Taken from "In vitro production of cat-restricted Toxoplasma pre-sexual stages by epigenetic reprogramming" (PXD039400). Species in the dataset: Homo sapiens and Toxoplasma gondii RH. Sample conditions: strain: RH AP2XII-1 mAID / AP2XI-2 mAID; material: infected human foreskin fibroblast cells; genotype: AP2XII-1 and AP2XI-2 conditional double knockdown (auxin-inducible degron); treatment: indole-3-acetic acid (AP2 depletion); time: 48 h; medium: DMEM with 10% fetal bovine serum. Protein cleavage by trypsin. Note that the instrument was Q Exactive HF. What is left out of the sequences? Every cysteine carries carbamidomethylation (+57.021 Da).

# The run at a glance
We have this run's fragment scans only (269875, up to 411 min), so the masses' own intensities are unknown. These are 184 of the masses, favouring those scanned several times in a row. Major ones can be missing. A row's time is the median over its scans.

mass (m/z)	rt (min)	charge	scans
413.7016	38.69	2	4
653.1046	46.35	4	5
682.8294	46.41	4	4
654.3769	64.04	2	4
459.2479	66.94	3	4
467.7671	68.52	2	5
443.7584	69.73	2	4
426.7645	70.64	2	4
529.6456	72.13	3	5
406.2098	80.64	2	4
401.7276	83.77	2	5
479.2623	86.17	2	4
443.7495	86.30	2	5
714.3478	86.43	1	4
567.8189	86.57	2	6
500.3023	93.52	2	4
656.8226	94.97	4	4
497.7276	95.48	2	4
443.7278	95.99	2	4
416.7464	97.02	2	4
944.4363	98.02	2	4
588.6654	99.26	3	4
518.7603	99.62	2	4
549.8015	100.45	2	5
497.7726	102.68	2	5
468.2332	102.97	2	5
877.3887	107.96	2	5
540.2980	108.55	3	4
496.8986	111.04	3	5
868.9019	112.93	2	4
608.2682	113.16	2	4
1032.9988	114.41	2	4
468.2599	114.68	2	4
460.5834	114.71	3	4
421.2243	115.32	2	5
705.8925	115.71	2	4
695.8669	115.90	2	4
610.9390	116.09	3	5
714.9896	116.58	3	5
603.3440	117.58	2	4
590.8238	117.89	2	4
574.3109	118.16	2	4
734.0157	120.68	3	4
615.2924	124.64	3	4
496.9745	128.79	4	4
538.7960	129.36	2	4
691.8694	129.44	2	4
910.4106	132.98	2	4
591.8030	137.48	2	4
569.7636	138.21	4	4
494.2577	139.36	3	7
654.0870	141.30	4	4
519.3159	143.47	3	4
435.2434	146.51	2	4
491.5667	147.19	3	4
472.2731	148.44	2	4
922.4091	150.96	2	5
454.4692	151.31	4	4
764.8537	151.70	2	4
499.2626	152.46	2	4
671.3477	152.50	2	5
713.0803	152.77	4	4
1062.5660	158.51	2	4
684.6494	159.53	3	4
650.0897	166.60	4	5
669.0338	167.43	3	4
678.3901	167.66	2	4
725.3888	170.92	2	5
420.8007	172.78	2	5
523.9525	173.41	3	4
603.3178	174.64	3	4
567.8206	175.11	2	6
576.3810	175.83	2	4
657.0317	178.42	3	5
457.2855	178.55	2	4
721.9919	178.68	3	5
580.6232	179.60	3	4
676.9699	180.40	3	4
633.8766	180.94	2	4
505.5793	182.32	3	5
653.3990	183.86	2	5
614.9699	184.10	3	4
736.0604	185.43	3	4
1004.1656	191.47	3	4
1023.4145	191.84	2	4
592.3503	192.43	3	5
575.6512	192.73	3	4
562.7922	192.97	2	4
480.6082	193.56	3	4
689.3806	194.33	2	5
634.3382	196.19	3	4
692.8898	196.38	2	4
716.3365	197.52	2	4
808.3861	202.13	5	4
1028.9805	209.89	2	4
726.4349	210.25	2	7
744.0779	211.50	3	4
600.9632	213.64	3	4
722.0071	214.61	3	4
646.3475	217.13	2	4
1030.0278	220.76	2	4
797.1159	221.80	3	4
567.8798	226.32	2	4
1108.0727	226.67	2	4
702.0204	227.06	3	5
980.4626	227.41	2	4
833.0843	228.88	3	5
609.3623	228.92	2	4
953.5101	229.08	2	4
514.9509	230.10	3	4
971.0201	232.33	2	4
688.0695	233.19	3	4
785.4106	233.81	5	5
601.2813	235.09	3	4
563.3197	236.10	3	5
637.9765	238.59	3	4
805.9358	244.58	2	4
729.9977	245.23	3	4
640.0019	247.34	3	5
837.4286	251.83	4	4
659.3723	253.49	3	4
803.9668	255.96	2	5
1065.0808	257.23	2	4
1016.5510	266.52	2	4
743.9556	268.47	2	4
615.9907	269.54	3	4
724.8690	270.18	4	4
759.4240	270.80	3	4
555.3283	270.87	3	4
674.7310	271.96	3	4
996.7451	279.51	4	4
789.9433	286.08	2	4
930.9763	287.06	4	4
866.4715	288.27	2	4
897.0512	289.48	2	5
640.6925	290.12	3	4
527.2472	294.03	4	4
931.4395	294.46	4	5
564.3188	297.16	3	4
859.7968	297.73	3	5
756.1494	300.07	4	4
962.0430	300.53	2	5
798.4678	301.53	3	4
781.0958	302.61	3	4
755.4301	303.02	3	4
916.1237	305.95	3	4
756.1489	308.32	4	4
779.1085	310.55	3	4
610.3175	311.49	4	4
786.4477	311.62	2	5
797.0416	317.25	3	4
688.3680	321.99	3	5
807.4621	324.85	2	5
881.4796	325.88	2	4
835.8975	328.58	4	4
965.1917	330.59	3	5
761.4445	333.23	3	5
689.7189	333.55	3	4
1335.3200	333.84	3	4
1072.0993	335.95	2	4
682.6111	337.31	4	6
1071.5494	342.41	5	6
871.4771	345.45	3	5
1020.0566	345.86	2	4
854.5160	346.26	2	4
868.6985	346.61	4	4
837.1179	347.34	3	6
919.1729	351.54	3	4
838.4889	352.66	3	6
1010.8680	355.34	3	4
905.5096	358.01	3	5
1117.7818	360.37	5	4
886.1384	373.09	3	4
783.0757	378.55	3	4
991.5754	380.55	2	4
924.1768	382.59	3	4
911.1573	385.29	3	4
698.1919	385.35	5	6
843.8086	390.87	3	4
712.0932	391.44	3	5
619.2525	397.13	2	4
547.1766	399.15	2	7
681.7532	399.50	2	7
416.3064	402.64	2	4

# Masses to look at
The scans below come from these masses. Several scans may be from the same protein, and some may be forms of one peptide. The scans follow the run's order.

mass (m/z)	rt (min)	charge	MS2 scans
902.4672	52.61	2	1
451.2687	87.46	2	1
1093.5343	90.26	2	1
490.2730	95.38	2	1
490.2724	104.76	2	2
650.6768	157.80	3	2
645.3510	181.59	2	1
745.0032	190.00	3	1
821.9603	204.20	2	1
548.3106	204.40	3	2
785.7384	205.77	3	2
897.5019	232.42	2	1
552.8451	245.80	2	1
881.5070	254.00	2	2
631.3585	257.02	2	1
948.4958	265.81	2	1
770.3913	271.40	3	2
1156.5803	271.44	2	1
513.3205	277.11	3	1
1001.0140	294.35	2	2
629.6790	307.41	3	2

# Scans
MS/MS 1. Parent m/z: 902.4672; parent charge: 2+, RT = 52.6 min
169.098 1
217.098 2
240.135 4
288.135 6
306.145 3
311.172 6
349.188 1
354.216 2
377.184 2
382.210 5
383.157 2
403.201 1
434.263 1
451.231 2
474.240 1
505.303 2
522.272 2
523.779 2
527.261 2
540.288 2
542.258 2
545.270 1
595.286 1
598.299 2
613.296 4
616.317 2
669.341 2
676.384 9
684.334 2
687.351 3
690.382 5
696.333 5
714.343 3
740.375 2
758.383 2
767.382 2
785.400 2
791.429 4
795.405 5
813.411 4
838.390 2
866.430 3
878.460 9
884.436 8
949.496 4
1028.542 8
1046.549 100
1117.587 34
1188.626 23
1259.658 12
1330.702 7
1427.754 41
What each peak is: 434.263: y4, 505.303: y5, 690.382: y7, 791.429: y8, 878.460: y9, 949.496: y10, 1046.549: y11, 523.779: y11 2+, 1117.587: y12, 1188.626: y13, 1259.658: y14, 1330.702: y15, 1427.754: y16, 306.145: b3, 377.184: b4, 474.240: b5, 545.270: b6, 616.317: b7, 687.351: b8, 758.383: b9, 1028.542: y11-H2O, 217.098: b2-H2O, 288.135: b3-H2O, 527.261: b6-H2O, 598.299: b7-H2O, 669.341: b8-H2O, 740.375: b9-H2O, 349.188: a4, 169.098: int AP, 240.135: int AAP, 311.172: int AAPA, 382.210: int PAAAA, 542.258: int PASTGQ
Suggested sequence: FSAAPAAAAPASTGQATVSK [almost certain, 99%]
Protein: Putative GCN1 (TGRH88_075740, A0A7J6K2U3, Toxoplasma gondii)

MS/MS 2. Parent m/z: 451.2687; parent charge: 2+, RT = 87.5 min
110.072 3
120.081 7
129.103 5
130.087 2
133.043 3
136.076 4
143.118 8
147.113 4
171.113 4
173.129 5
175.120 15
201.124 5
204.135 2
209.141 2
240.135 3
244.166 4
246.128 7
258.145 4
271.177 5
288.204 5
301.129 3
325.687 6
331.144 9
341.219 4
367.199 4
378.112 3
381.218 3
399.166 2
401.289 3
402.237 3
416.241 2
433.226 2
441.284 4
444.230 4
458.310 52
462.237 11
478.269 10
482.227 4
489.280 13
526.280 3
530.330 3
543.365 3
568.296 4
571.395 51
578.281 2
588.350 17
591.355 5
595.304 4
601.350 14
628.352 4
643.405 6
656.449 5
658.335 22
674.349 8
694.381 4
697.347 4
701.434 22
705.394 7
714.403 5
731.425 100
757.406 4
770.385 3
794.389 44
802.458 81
What each peak is: 175.120: y1, 288.204: y2, 401.289: y3, 458.310: y4, 571.395: y5, 731.425: y6, 802.458: y7, 171.113: b2, 331.144: b3, 444.230: b4, 271.177: y2-NH3, 441.284: y4-NH3, 714.403: y6-NH3, 143.118: a2, 133.043: immonium C(cam)
Suggested sequence: VACLGILR [almost certain, 99%]
Protein: Putative GCN1 (TGRH88_075740, A0A7J6K2U3, Toxoplasma gondii)

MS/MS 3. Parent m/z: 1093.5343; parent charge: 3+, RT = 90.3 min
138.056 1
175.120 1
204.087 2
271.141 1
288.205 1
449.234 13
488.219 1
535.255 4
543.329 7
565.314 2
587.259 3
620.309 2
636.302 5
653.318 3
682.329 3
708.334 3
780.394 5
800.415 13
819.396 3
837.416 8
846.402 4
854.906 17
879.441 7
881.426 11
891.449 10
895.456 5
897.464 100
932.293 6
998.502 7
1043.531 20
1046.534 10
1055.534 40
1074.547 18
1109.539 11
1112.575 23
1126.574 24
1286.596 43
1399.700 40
What each peak is: 175.120: y1, 288.205: y2, 543.329: y5, 800.415: y7, 897.464: y8, 449.234: y8 2+, 998.502: y9, 1055.534: y10, 1126.574: y11, 1286.596: y12, 1399.700: y13, 565.314: b6, 780.394: b8, 837.416: b9, 1109.539: b13, 819.396: b20 2+, 854.906: b21 2+, 879.441: y8-H2O, 682.329: b17-H2O 2+, 846.402: b21-NH3 2+, 881.426: b22-H2O 2+, 271.141: int AQA
Suggested sequence: LAAHTASQGSAGGGGASGAQAAVLCAGTPPCPSALR with an M+1 precursor [highly likely, 90%]
Protein: Putative GCN1 (TGRH88_075740, A0A7J6K2U3, Toxoplasma gondii)

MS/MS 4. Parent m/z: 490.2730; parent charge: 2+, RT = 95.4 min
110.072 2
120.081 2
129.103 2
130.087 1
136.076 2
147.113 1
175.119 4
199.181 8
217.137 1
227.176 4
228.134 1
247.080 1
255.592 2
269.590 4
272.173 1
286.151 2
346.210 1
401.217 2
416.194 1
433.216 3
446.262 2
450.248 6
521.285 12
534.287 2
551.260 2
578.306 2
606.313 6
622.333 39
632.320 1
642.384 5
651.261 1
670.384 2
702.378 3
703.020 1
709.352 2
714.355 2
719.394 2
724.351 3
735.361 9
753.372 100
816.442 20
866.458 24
What each peak is: 175.119: y1, 450.248: y3, 521.285: y4, 622.333: y5, 753.372: y6, 866.458: y7, 227.176: b2, 286.151: y2-NH3, 433.216: y3-NH3, 735.361: y6-H2O, 199.181: a2, 120.081: immonium F
Suggested sequence: LLMTAFQR [almost certain, 99%]
Protein: Putative GCN1 (TGRH88_075740, A0A7J6K2U3, Toxoplasma gondii)

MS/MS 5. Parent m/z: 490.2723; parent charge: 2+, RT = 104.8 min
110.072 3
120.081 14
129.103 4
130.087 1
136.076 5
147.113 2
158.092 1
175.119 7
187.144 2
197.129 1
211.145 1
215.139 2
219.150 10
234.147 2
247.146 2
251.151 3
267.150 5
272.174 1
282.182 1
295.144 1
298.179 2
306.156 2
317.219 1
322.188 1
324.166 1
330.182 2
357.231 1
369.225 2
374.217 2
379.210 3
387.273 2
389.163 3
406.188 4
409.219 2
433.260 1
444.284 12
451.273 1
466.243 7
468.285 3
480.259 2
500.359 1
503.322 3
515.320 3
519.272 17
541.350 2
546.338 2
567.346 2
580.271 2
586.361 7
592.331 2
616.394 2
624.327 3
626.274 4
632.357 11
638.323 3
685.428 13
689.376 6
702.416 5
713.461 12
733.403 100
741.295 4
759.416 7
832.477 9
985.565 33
What each peak is: 175.119: y1, 406.188: y3, 519.272: y4, 632.357: y5, 733.403: y6, 832.477: y7, 247.146: b2, 158.092: y1-NH3, 389.163: y3-NH3, 330.182: b3-H2O, 219.150: a2, 187.144: int TL-CO, 197.129: int TL-H2O, 215.139: int TL, 120.081: immonium F
Suggested sequence: FVTLLCAR [highly likely, 90%]
Protein: Putative GCN1 (TGRH88_075740, A0A7J6K2U3, Toxoplasma gondii)

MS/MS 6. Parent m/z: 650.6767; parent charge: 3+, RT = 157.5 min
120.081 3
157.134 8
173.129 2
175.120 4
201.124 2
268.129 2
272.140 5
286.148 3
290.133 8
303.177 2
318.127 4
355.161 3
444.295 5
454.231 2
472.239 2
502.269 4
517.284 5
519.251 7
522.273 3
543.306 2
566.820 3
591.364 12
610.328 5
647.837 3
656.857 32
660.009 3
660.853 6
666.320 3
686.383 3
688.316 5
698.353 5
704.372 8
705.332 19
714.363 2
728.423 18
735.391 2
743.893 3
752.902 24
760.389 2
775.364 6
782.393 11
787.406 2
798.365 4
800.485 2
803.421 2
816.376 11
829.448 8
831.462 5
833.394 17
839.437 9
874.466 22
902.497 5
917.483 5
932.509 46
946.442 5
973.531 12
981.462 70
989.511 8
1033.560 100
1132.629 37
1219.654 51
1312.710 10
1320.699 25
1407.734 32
What each peak is: 175.120: y1, 444.295: y4, 591.364: y5, 728.423: y6, 932.509: y8, 1033.560: y9, 517.284: y9 2+, 1132.629: y10, 566.820: y10 2+, 1219.654: y11, 610.328: y11 2+, 1320.699: y12, 660.853: y12 2+, 1407.734: y13, 704.372: y13 2+, 752.902: y14 2+, 743.893: y14-H2O 2+, 787.406: y15-H2O 2+, 157.134: a2, 173.129: int IS-CO, 201.124: int IS, 472.239: int PSTSV, 120.081: immonium F
Suggested sequence: AISSSPSTSVTGFHFGLVR [almost certain, 99%]
Protein: Putative GCN1 (TGRH88_075740, A0A7J6K2U3, Toxoplasma gondii)

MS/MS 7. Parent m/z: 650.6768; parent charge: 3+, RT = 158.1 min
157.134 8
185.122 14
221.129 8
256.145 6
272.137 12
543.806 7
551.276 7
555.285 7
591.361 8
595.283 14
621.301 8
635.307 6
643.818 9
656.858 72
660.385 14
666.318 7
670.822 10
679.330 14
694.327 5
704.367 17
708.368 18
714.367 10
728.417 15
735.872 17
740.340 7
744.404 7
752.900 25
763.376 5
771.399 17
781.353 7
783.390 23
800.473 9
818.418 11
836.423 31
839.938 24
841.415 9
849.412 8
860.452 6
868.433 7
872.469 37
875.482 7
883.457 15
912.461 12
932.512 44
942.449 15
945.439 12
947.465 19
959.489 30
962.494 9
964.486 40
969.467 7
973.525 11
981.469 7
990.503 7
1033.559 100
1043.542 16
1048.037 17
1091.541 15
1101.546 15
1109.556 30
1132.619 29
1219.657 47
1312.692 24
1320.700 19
The same precursor as scan 6. Shared peaks include scan 6's y6, y8, y9, y10, y11, y12, y13 2+ and y14 2+.
What each peak is: 591.361: y5, 728.417: y6, 875.482: y7, 932.512: y8, 1033.559: y9, 1132.619: y10, 1219.657: y11, 1320.700: y12, 704.367: y13 2+, 752.900: y14 2+, 839.938: y16 2+, 883.457: y17 2+, 157.134: a2
Suggested sequence: AISSSPSTSVTGFHFGLVR [almost certain, 99%]
Protein: Putative GCN1 (TGRH88_075740, A0A7J6K2U3, Toxoplasma gondii)

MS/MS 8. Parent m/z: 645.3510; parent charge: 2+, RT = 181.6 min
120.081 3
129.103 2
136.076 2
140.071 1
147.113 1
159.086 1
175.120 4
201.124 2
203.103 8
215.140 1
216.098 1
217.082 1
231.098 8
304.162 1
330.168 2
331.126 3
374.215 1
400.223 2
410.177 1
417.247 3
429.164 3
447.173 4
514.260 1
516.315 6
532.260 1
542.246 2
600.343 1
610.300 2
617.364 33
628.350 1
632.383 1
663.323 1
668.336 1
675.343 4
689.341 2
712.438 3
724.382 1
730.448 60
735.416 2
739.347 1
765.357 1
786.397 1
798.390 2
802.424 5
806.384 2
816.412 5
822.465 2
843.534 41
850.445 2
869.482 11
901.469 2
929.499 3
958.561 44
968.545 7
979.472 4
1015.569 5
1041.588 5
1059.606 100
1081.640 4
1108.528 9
What each peak is: 175.120: y1, 304.162: y2, 417.247: y3, 516.315: y4, 617.364: y5, 730.448: y6, 843.534: y7, 958.561: y8, 1059.606: y9, 231.098: b2, 447.173: b4, 400.223: y3-NH3, 600.343: y5-NH3, 712.438: y6-H2O, 1041.588: y9-H2O, 429.164: b4-H2O, 542.246: b5-H2O, 203.103: a2, 201.124: int TV, 215.140: int LT, 217.082: int TD, 330.168: int TDI
Suggested sequence: TETDILTVLER [almost certain, 99%]
Protein: Putative GCN1 (TGRH88_075740, A0A7J6K2U3, Toxoplasma gondii)

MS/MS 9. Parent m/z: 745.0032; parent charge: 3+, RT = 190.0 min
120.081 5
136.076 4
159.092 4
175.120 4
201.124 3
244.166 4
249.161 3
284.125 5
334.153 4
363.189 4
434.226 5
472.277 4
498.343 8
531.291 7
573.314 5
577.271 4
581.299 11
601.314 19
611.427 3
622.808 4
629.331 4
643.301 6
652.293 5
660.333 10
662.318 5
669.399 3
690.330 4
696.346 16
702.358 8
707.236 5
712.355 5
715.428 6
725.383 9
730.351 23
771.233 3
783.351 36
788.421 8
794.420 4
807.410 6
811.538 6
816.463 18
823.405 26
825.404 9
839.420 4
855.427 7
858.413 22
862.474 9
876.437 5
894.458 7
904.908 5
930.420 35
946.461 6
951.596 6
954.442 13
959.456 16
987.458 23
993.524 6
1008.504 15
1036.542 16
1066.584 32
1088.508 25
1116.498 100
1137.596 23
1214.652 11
What each peak is: 363.189: y3, 434.226: y4, 581.299: y5, 783.351: y7, 930.420: y8, 601.314: b5, 730.351: b6, 858.413: b7, 987.458: b8, 1116.498: b9, 712.355: b6-H2O, 573.314: a5, 702.358: a6, 959.456: a8, 1088.508: a9, 120.081: immonium F, 159.092: immonium W
Suggested sequence: RFPAEEQEEWFSDFASEK with an M+1 precursor [almost certain, 99%]
Protein: Putative GCN1 (TGRH88_075740, A0A7J6K2U3, Toxoplasma gondii)

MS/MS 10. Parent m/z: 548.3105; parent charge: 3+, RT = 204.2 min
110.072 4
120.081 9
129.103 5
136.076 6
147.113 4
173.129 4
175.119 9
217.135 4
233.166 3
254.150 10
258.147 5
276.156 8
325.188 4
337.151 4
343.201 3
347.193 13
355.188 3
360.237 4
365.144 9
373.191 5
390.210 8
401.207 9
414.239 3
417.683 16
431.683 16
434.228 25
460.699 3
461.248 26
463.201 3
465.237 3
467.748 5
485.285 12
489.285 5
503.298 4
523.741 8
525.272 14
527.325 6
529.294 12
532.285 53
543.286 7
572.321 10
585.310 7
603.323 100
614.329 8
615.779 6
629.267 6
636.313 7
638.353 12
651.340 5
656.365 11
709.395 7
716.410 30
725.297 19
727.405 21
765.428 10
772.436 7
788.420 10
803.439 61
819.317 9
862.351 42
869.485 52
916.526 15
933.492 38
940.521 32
What each peak is: 175.119: y1, 390.210: y3, 461.248: y4, 532.285: y5, 603.323: y6, 716.410: y7, 803.439: y8, 916.526: y9, 765.428: y16 2+, 343.201: b4, 414.239: b5, 527.325: b6, 656.365: b7, 727.405: b8, 373.191: y3-NH3, 585.310: y6-H2O, 485.285: y10-H2O 2+, 254.150: b3-H2O, 325.188: b4-H2O, 638.353: b7-H2O, 709.395: b8-H2O, 401.207: int EALS
Suggested sequence: LASAALEALSIAAASQR [almost certain, 99%]
Protein: Putative GCN1 (TGRH88_075740, A0A7J6K2U3, Toxoplasma gondii)

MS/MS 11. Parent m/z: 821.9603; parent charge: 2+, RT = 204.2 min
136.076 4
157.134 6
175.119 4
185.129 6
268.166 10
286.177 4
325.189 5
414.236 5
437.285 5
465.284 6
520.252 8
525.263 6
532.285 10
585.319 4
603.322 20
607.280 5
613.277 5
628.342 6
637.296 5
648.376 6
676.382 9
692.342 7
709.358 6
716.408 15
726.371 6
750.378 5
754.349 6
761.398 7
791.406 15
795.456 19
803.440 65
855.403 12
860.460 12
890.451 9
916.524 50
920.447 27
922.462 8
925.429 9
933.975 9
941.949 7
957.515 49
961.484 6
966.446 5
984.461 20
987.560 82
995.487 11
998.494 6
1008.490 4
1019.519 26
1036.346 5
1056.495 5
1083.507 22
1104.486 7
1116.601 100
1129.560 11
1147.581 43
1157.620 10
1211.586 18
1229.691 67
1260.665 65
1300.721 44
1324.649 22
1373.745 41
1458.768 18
Same neutral mass as scan 10, in a different charge state and at about the same time. The peaks in common include that scan's b5, y1, y5, y6, y7, y8 and y9.
What each peak is: 175.119: y1, 532.285: y5, 603.322: y6, 716.408: y7, 803.440: y8, 916.524: y9, 987.560: y10, 1116.601: y11, 1229.691: y12, 1300.721: y13, 185.129: b2, 414.236: b5, 325.189: b4-H2O, 157.134: a2
Suggested sequence: LASAALEALSIAAASQR [almost certain, 99%]
Protein: Putative GCN1 (TGRH88_075740, A0A7J6K2U3, Toxoplasma gondii)

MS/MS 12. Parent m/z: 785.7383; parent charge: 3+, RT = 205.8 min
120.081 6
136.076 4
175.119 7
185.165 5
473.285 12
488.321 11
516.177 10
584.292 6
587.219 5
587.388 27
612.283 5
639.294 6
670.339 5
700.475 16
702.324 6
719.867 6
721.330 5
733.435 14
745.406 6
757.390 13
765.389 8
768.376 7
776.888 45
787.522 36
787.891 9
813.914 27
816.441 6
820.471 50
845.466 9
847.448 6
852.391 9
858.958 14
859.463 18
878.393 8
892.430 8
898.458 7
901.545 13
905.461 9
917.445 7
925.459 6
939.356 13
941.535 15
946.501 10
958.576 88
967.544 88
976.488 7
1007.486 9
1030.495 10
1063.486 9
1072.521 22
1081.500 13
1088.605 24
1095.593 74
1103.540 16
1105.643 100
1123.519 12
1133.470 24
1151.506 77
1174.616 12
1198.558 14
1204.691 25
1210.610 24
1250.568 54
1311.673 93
What each peak is: 175.119: y1, 488.321: y4, 587.388: y5, 700.475: y6, 901.545: y8, 958.576: y9, 1105.643: y10, 1204.691: y11, 858.958: y16 2+, 639.294: b5, 1151.506: b10, 1250.568: b11, 941.535: y9-NH3, 1088.605: y10-NH3, 185.165: a2, 612.283: int PPCSAV, 120.081: immonium F, 859.463: y16 2+ M+1
Suggested sequence: VICEHPPCSAVFGNSLVLLSR [highly likely, 90%]
Protein: Putative GCN1 (TGRH88_075740, A0A7J6K2U3, Toxoplasma gondii)

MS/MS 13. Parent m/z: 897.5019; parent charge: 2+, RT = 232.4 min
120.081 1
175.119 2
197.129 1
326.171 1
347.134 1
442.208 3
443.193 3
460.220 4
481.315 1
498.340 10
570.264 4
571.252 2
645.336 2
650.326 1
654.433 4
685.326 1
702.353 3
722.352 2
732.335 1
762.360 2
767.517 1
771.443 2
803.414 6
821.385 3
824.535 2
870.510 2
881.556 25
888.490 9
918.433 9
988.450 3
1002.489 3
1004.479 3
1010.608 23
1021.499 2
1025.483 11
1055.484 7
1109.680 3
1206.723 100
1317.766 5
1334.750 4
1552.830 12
What each peak is: 175.119: y1, 498.340: y4, 654.433: y6, 767.517: y7, 824.535: y8, 881.556: y9, 1010.608: y10, 1109.680: y11, 1206.723: y12, 1552.830: y14, 460.220: b3, 685.326: b5, 481.315: y4-NH3, 1317.766: y13-NH3, 442.208: b3-H2O, 443.193: b3-NH3, 570.264: b4-H2O, 571.252: b4-NH3, 888.490: prec-H2O 2+, 197.129: int PV, 326.171: int PVE, 347.134: int W[+31.9898]Q
Suggested sequence: QLW[+31.9898]QPVEGGLGVPLLR [highly likely, 90%]
Protein: Putative GCN1 (TGRH88_075740, A0A7J6K2U3, Toxoplasma gondii)

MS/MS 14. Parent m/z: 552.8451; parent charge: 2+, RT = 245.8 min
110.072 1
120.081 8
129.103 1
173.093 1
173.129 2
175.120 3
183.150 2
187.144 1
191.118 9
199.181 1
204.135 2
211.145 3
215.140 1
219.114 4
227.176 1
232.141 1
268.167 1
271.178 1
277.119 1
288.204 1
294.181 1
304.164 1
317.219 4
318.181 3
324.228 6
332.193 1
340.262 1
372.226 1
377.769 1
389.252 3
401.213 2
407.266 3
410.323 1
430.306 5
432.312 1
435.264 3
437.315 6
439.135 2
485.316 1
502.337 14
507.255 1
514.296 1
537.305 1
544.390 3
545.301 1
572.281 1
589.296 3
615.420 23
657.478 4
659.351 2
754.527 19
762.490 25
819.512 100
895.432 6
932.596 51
What each peak is: 175.120: y1, 288.204: y2, 389.252: y3, 502.337: y4, 615.420: y5, 762.490: y6, 819.512: y7, 932.596: y8, 173.093: b2, 271.178: y2-NH3, 372.226: y3-NH3, 268.167: b3-H2O, 187.144: int TL-CO, 199.181: int LL-CO, 215.140: int TL, 227.176: int LL, 318.181: int LGF, 120.081: immonium F
Suggested sequence: ATLGFLLTLR [almost certain, 99%]
Protein: Putative GCN1 (TGRH88_075740, A0A7J6K2U3, Toxoplasma gondii)

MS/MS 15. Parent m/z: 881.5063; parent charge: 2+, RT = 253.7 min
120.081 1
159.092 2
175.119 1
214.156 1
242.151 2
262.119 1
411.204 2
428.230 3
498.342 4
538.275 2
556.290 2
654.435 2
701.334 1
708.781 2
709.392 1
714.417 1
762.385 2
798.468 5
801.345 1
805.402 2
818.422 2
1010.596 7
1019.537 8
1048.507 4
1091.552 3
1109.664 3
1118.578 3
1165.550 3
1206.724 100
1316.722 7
Compared with scan 13, this peptide measures about 31.99 Da lighter. The peaks in common include scan 13's y1, y4, y6, y10, y11 and y12. Moved by the same mass: that scan's b3 to 428.230.
What each peak is: 175.119: y1, 498.342: y4, 654.435: y6, 1010.596: y10, 1109.664: y11, 1206.724: y12, 242.151: b2, 428.230: b3, 556.290: b4, 411.204: b3-NH3, 538.275: b4-H2O, 1091.552: b10-NH3, 214.156: a2, 159.092: immonium W
Suggested sequence: QLWQPVEGGLGVPLLR [almost certain, 99%]
Protein: Putative GCN1 (TGRH88_075740, A0A7J6K2U3, Toxoplasma gondii)

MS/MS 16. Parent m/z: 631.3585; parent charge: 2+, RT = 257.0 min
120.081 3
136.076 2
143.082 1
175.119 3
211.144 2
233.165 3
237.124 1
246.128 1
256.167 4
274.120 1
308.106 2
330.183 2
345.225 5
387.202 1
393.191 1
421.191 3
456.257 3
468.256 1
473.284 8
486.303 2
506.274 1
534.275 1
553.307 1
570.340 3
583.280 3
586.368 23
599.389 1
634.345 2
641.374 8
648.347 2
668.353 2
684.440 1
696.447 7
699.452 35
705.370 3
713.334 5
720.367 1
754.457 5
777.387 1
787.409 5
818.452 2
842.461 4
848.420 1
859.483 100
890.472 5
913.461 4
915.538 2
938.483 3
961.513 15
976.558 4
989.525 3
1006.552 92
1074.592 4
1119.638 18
What each peak is: 175.119: y1, 345.225: y3, 473.284: y4, 586.368: y5, 699.452: y6, 859.483: y7, 1006.552: y8, 1119.638: y9, 143.082: b2, 256.167: b3, 456.257: y4-NH3, 842.461: y7-NH3, 989.525: y8-NH3, 308.106: int FC, 421.191: int LFC, 534.275: int LFCL, 120.081: immonium F
Suggested sequence: AALFCLLQGIR [almost certain, 99%]
Protein: Putative GCN1 (TGRH88_075740, A0A7J6K2U3, Toxoplasma gondii)

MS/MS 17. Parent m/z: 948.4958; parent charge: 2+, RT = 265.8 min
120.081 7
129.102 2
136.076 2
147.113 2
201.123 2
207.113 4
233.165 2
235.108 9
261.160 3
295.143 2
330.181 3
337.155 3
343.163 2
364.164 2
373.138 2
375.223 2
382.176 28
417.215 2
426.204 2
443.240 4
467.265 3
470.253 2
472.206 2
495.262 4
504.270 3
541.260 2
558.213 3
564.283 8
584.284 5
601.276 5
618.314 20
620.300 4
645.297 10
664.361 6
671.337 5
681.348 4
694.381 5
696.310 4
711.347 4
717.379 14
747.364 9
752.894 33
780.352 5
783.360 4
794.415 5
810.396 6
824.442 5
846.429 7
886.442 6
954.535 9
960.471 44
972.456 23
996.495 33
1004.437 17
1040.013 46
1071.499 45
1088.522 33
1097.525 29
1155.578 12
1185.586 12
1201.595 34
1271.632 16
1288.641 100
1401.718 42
What each peak is: 147.113: y1, 375.223: y3, 504.270: y4, 618.314: y5, 717.379: y6, 846.429: y7, 960.471: y8, 1088.522: y9, 1201.595: y10, 1288.641: y11, 1401.718: y12, 235.108: b2, 382.176: b3, 495.262: b4, 129.102: y1-H2O, 601.276: y5-NH3, 1071.499: y9-NH3, 1271.632: y11-NH3, 364.164: b3-H2O, 207.113: a2, 467.265: a4, 201.123: int LS, 233.165: int FL-CO, 261.160: int FL, 295.143: int FF, 343.163: int NEV, 373.138: int NEE, 472.206: int EVNE, 120.081: immonium F
Suggested sequence: SFFLLSLQNEVNEEVK [almost certain, 99%]
Protein: Putative GCN1 (TGRH88_075740, A0A7J6K2U3, Toxoplasma gondii)

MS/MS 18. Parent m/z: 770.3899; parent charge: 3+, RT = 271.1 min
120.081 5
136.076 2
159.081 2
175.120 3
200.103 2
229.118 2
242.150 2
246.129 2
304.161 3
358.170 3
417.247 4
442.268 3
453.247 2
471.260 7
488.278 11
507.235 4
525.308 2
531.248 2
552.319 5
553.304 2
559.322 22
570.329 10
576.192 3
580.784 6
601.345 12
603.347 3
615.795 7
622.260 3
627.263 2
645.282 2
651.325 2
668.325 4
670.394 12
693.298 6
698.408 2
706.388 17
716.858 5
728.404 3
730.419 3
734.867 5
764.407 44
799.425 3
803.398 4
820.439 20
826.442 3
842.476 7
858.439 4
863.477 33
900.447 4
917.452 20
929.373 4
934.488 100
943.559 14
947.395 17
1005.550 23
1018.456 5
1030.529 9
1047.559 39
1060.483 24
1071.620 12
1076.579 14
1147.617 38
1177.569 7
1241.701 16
What each peak is: 175.120: y1, 304.161: y2, 417.247: y3, 488.278: y4, 559.322: y5, 706.388: y6, 820.439: y7, 934.488: y8, 1047.559: y9, 358.170: b4, 471.260: b5, 570.329: b6, 803.398: y7-NH3, 917.452: y8-NH3, 1030.529: y9-NH3, 453.247: b5-H2O, 552.319: b6-H2O, 553.304: b6-NH3, 200.103: int AQ, 229.118: int VE, 242.150: int QL, 120.081: immonium F
Suggested sequence: SAAQLVVEDDSFLNNFAAIER [almost certain, 99%]
Protein: Putative GCN1 (TGRH88_075740, A0A7J6K2U3, Toxoplasma gondii)
Probable second peptide in the scan: VSTSDAEEQLVAAAAVYIQQGR [z=3] - 601.345: y5, 764.407: y6, 863.477: y7, 947.395: b9, 1005.550: y9, 1060.483: b10

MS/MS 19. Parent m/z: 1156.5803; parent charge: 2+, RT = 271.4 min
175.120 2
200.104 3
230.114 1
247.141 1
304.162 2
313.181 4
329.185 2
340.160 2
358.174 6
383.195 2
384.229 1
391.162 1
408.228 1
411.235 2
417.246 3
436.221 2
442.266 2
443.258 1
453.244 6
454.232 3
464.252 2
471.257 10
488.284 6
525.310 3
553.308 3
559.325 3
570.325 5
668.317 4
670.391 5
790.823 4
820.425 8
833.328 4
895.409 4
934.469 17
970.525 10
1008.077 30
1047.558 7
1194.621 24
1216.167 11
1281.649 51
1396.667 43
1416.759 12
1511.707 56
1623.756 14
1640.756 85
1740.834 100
What each peak is: 175.120: y1, 304.162: y2, 417.246: y3, 488.284: y4, 559.325: y5, 820.425: y7, 934.469: y8, 1047.558: y9, 1194.621: y10, 1281.649: y11, 1396.667: y12, 1511.707: y13, 1640.756: y14, 230.114: b3, 358.174: b4, 471.257: b5, 570.325: b6, 1623.756: y14-NH3, 340.160: b4-H2O, 453.244: b5-H2O, 454.232: b5-NH3, 553.308: b6-NH3, 200.104: int AQ
Suggested sequence: SAAQLVVEDDSFLNNFAAIER with an M+3 precursor [almost certain, 99%]
Protein: Putative GCN1 (TGRH88_075740, A0A7J6K2U3, Toxoplasma gondii)

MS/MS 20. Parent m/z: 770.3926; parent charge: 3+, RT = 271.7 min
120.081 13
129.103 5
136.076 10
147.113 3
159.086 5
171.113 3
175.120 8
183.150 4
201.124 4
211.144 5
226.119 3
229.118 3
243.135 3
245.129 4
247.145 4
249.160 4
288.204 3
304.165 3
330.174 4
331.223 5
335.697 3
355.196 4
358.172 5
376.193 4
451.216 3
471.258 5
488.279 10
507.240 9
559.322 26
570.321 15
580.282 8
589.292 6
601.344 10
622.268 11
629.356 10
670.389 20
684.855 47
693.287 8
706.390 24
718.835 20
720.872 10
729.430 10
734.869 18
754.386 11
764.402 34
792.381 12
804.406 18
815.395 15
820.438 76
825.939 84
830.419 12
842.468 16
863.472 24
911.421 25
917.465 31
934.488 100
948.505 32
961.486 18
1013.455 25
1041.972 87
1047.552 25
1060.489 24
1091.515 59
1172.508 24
The same precursor as scan 18. Recurring here: scan 18's y1, y2, y4, y5, y6, y7, y8 and y9.
What each peak is: 175.120: y1, 304.165: y2, 488.279: y4, 559.322: y5, 706.390: y6, 820.438: y7, 934.488: y8, 1047.552: y9, 358.172: b4, 471.258: b5, 570.321: b6, 917.465: y8-NH3, 911.421: y16-NH3 2+, 120.081: immonium F
Suggested sequence: SAAQLVVEDDSFLNNFAAIER [highly likely, 90%]
Protein: Putative GCN1 (TGRH88_075740, A0A7J6K2U3, Toxoplasma gondii)

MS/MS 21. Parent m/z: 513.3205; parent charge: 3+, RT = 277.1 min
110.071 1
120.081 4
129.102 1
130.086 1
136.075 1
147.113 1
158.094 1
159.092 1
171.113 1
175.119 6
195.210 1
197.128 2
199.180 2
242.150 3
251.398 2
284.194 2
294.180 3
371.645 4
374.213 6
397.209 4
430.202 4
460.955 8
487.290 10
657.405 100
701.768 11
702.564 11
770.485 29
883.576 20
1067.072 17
What each peak is: 175.119: y1, 374.213: y3, 487.290: y4, 657.405: y6, 770.485: y7, 883.576: y8, 242.150: b2, 158.094: y1-NH3, 397.209: b4-NH3, 171.113: int IG
Suggested sequence: LQATLQLIGLLAQR [almost certain, 99%]
Protein: Putative GCN1 (TGRH88_075740, A0A7J6K2U3, Toxoplasma gondii)

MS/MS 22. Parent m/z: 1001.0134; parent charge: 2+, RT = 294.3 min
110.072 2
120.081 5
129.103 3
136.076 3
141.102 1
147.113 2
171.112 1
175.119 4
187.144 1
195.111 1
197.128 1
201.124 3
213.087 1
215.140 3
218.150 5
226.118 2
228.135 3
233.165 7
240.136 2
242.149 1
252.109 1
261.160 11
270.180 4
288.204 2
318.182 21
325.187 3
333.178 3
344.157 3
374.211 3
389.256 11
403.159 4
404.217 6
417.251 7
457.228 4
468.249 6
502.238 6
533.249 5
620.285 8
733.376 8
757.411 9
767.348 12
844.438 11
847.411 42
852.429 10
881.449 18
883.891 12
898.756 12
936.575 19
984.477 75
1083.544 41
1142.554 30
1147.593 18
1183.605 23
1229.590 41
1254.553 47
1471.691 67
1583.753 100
What each peak is: 147.113: y1, 218.150: y2, 333.178: y3, 404.217: y4, 620.285: y6, 733.376: y7, 847.411: y8, 984.477: y9, 1083.544: y10, 1471.691: y13, 261.160: b2, 318.182: b3, 417.251: b4, 129.103: y1-H2O, 201.124: y2-NH3, 233.165: a2, 389.256: a4, 171.112: int LG, 228.135: int NL, 252.109: int HN, 270.180: int LGV, 502.238: int VLCE, 110.072: immonium H, 120.081: immonium F
Suggested sequence: FLGVLCEVVHNLSEADAK [almost certain, 99%]
Protein: Putative GCN1 (TGRH88_075740, A0A7J6K2U3, Toxoplasma gondii)

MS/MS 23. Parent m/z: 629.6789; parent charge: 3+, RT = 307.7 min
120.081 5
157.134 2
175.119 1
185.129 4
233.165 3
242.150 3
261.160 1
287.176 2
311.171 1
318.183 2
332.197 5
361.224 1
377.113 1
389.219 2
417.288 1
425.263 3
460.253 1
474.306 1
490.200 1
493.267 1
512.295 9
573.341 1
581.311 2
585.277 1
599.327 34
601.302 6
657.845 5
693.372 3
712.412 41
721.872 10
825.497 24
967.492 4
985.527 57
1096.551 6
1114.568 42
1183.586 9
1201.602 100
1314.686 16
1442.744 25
What each peak is: 175.119: y1, 425.263: y3, 512.295: y4, 599.327: y5, 712.412: y6, 825.497: y7, 985.527: y8, 493.267: y8 2+, 1114.568: y9, 1201.602: y10, 601.302: y10 2+, 1314.686: y11, 657.845: y11 2+, 693.372: y12 2+, 1442.744: y13, 721.872: y13 2+, 185.129: b2, 332.197: b3, 573.341: b6, 581.311: y5-H2O, 1096.551: y9-H2O, 1183.586: y10-H2O, 157.134: a2, 233.165: int FL-CO, 242.150: int LGA, 261.160: int FL, 318.183: int FLG, 377.113: int SEC, 389.219: int AFLG, 490.200: int LSEC, 120.081: immonium F
Suggested sequence: LAFLGALSECLLSSHLR [almost certain, 99%]
Protein: Putative GCN1 (TGRH88_075740, A0A7J6K2U3, Toxoplasma gondii)

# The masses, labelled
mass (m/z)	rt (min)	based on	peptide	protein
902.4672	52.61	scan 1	FSAAPAAAAPASTGQATVSK	Putative GCN1 (A0A7J6K2U3)
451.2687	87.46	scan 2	VACLGILR	Putative GCN1 (A0A7J6K2U3)
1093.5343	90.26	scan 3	LAAHTASQGSAGGGGASGAQAAVLCAGTPPCPSALR with an M+1 precursor	Putative GCN1 (A0A7J6K2U3)
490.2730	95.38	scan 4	LLMTAFQR	Putative GCN1 (A0A7J6K2U3)
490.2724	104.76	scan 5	FVTLLCAR	Putative GCN1 (A0A7J6K2U3)
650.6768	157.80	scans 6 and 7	AISSSPSTSVTGFHFGLVR	Putative GCN1 (A0A7J6K2U3)
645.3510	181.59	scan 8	TETDILTVLER	Putative GCN1 (A0A7J6K2U3)
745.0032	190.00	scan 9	RFPAEEQEEWFSDFASEK with an M+1 precursor	Putative GCN1 (A0A7J6K2U3)
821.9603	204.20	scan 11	LASAALEALSIAAASQR	Putative GCN1 (A0A7J6K2U3)
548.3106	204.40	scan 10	LASAALEALSIAAASQR	Putative GCN1 (A0A7J6K2U3)
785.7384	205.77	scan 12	VICEHPPCSAVFGNSLVLLSR	Putative GCN1 (A0A7J6K2U3)
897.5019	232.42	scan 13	QLW[+31.9898]QPVEGGLGVPLLR	Putative GCN1 (A0A7J6K2U3)
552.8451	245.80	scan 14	ATLGFLLTLR	Putative GCN1 (A0A7J6K2U3)
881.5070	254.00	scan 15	QLWQPVEGGLGVPLLR	Putative GCN1 (A0A7J6K2U3)
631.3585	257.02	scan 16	AALFCLLQGIR	Putative GCN1 (A0A7J6K2U3)
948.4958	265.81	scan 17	SFFLLSLQNEVNEEVK	Putative GCN1 (A0A7J6K2U3)
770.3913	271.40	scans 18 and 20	SAAQLVVEDDSFLNNFAAIER	Putative GCN1 (A0A7J6K2U3)
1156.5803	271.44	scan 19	SAAQLVVEDDSFLNNFAAIER with an M+3 precursor	Putative GCN1 (A0A7J6K2U3)
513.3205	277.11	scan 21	LQATLQLIGLLAQR	Putative GCN1 (A0A7J6K2U3)
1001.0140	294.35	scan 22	FLGVLCEVVHNLSEADAK	Putative GCN1 (A0A7J6K2U3)
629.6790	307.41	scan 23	LAFLGALSECLLSSHLR	Putative GCN1 (A0A7J6K2U3)

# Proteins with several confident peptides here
- Scans 1, 2, 3, 4, 5, 6, 7, 8, 9, 10, 11, 12, 13, 14, 15, 16, 17, 18, 19, 20, 21, 22 and 23: 18 peptides of Putative GCN1 (TGRH88_075740, A0A7J6K2U3, Toxoplasma gondii). These scans cover residues 170-208, 226-252, 449-462, 493-509, 511-544, 602-618, 621-628, 690-710, 723-730, 787-813, 882-901, 911-956 and 1072-1082 of its 3416 residues.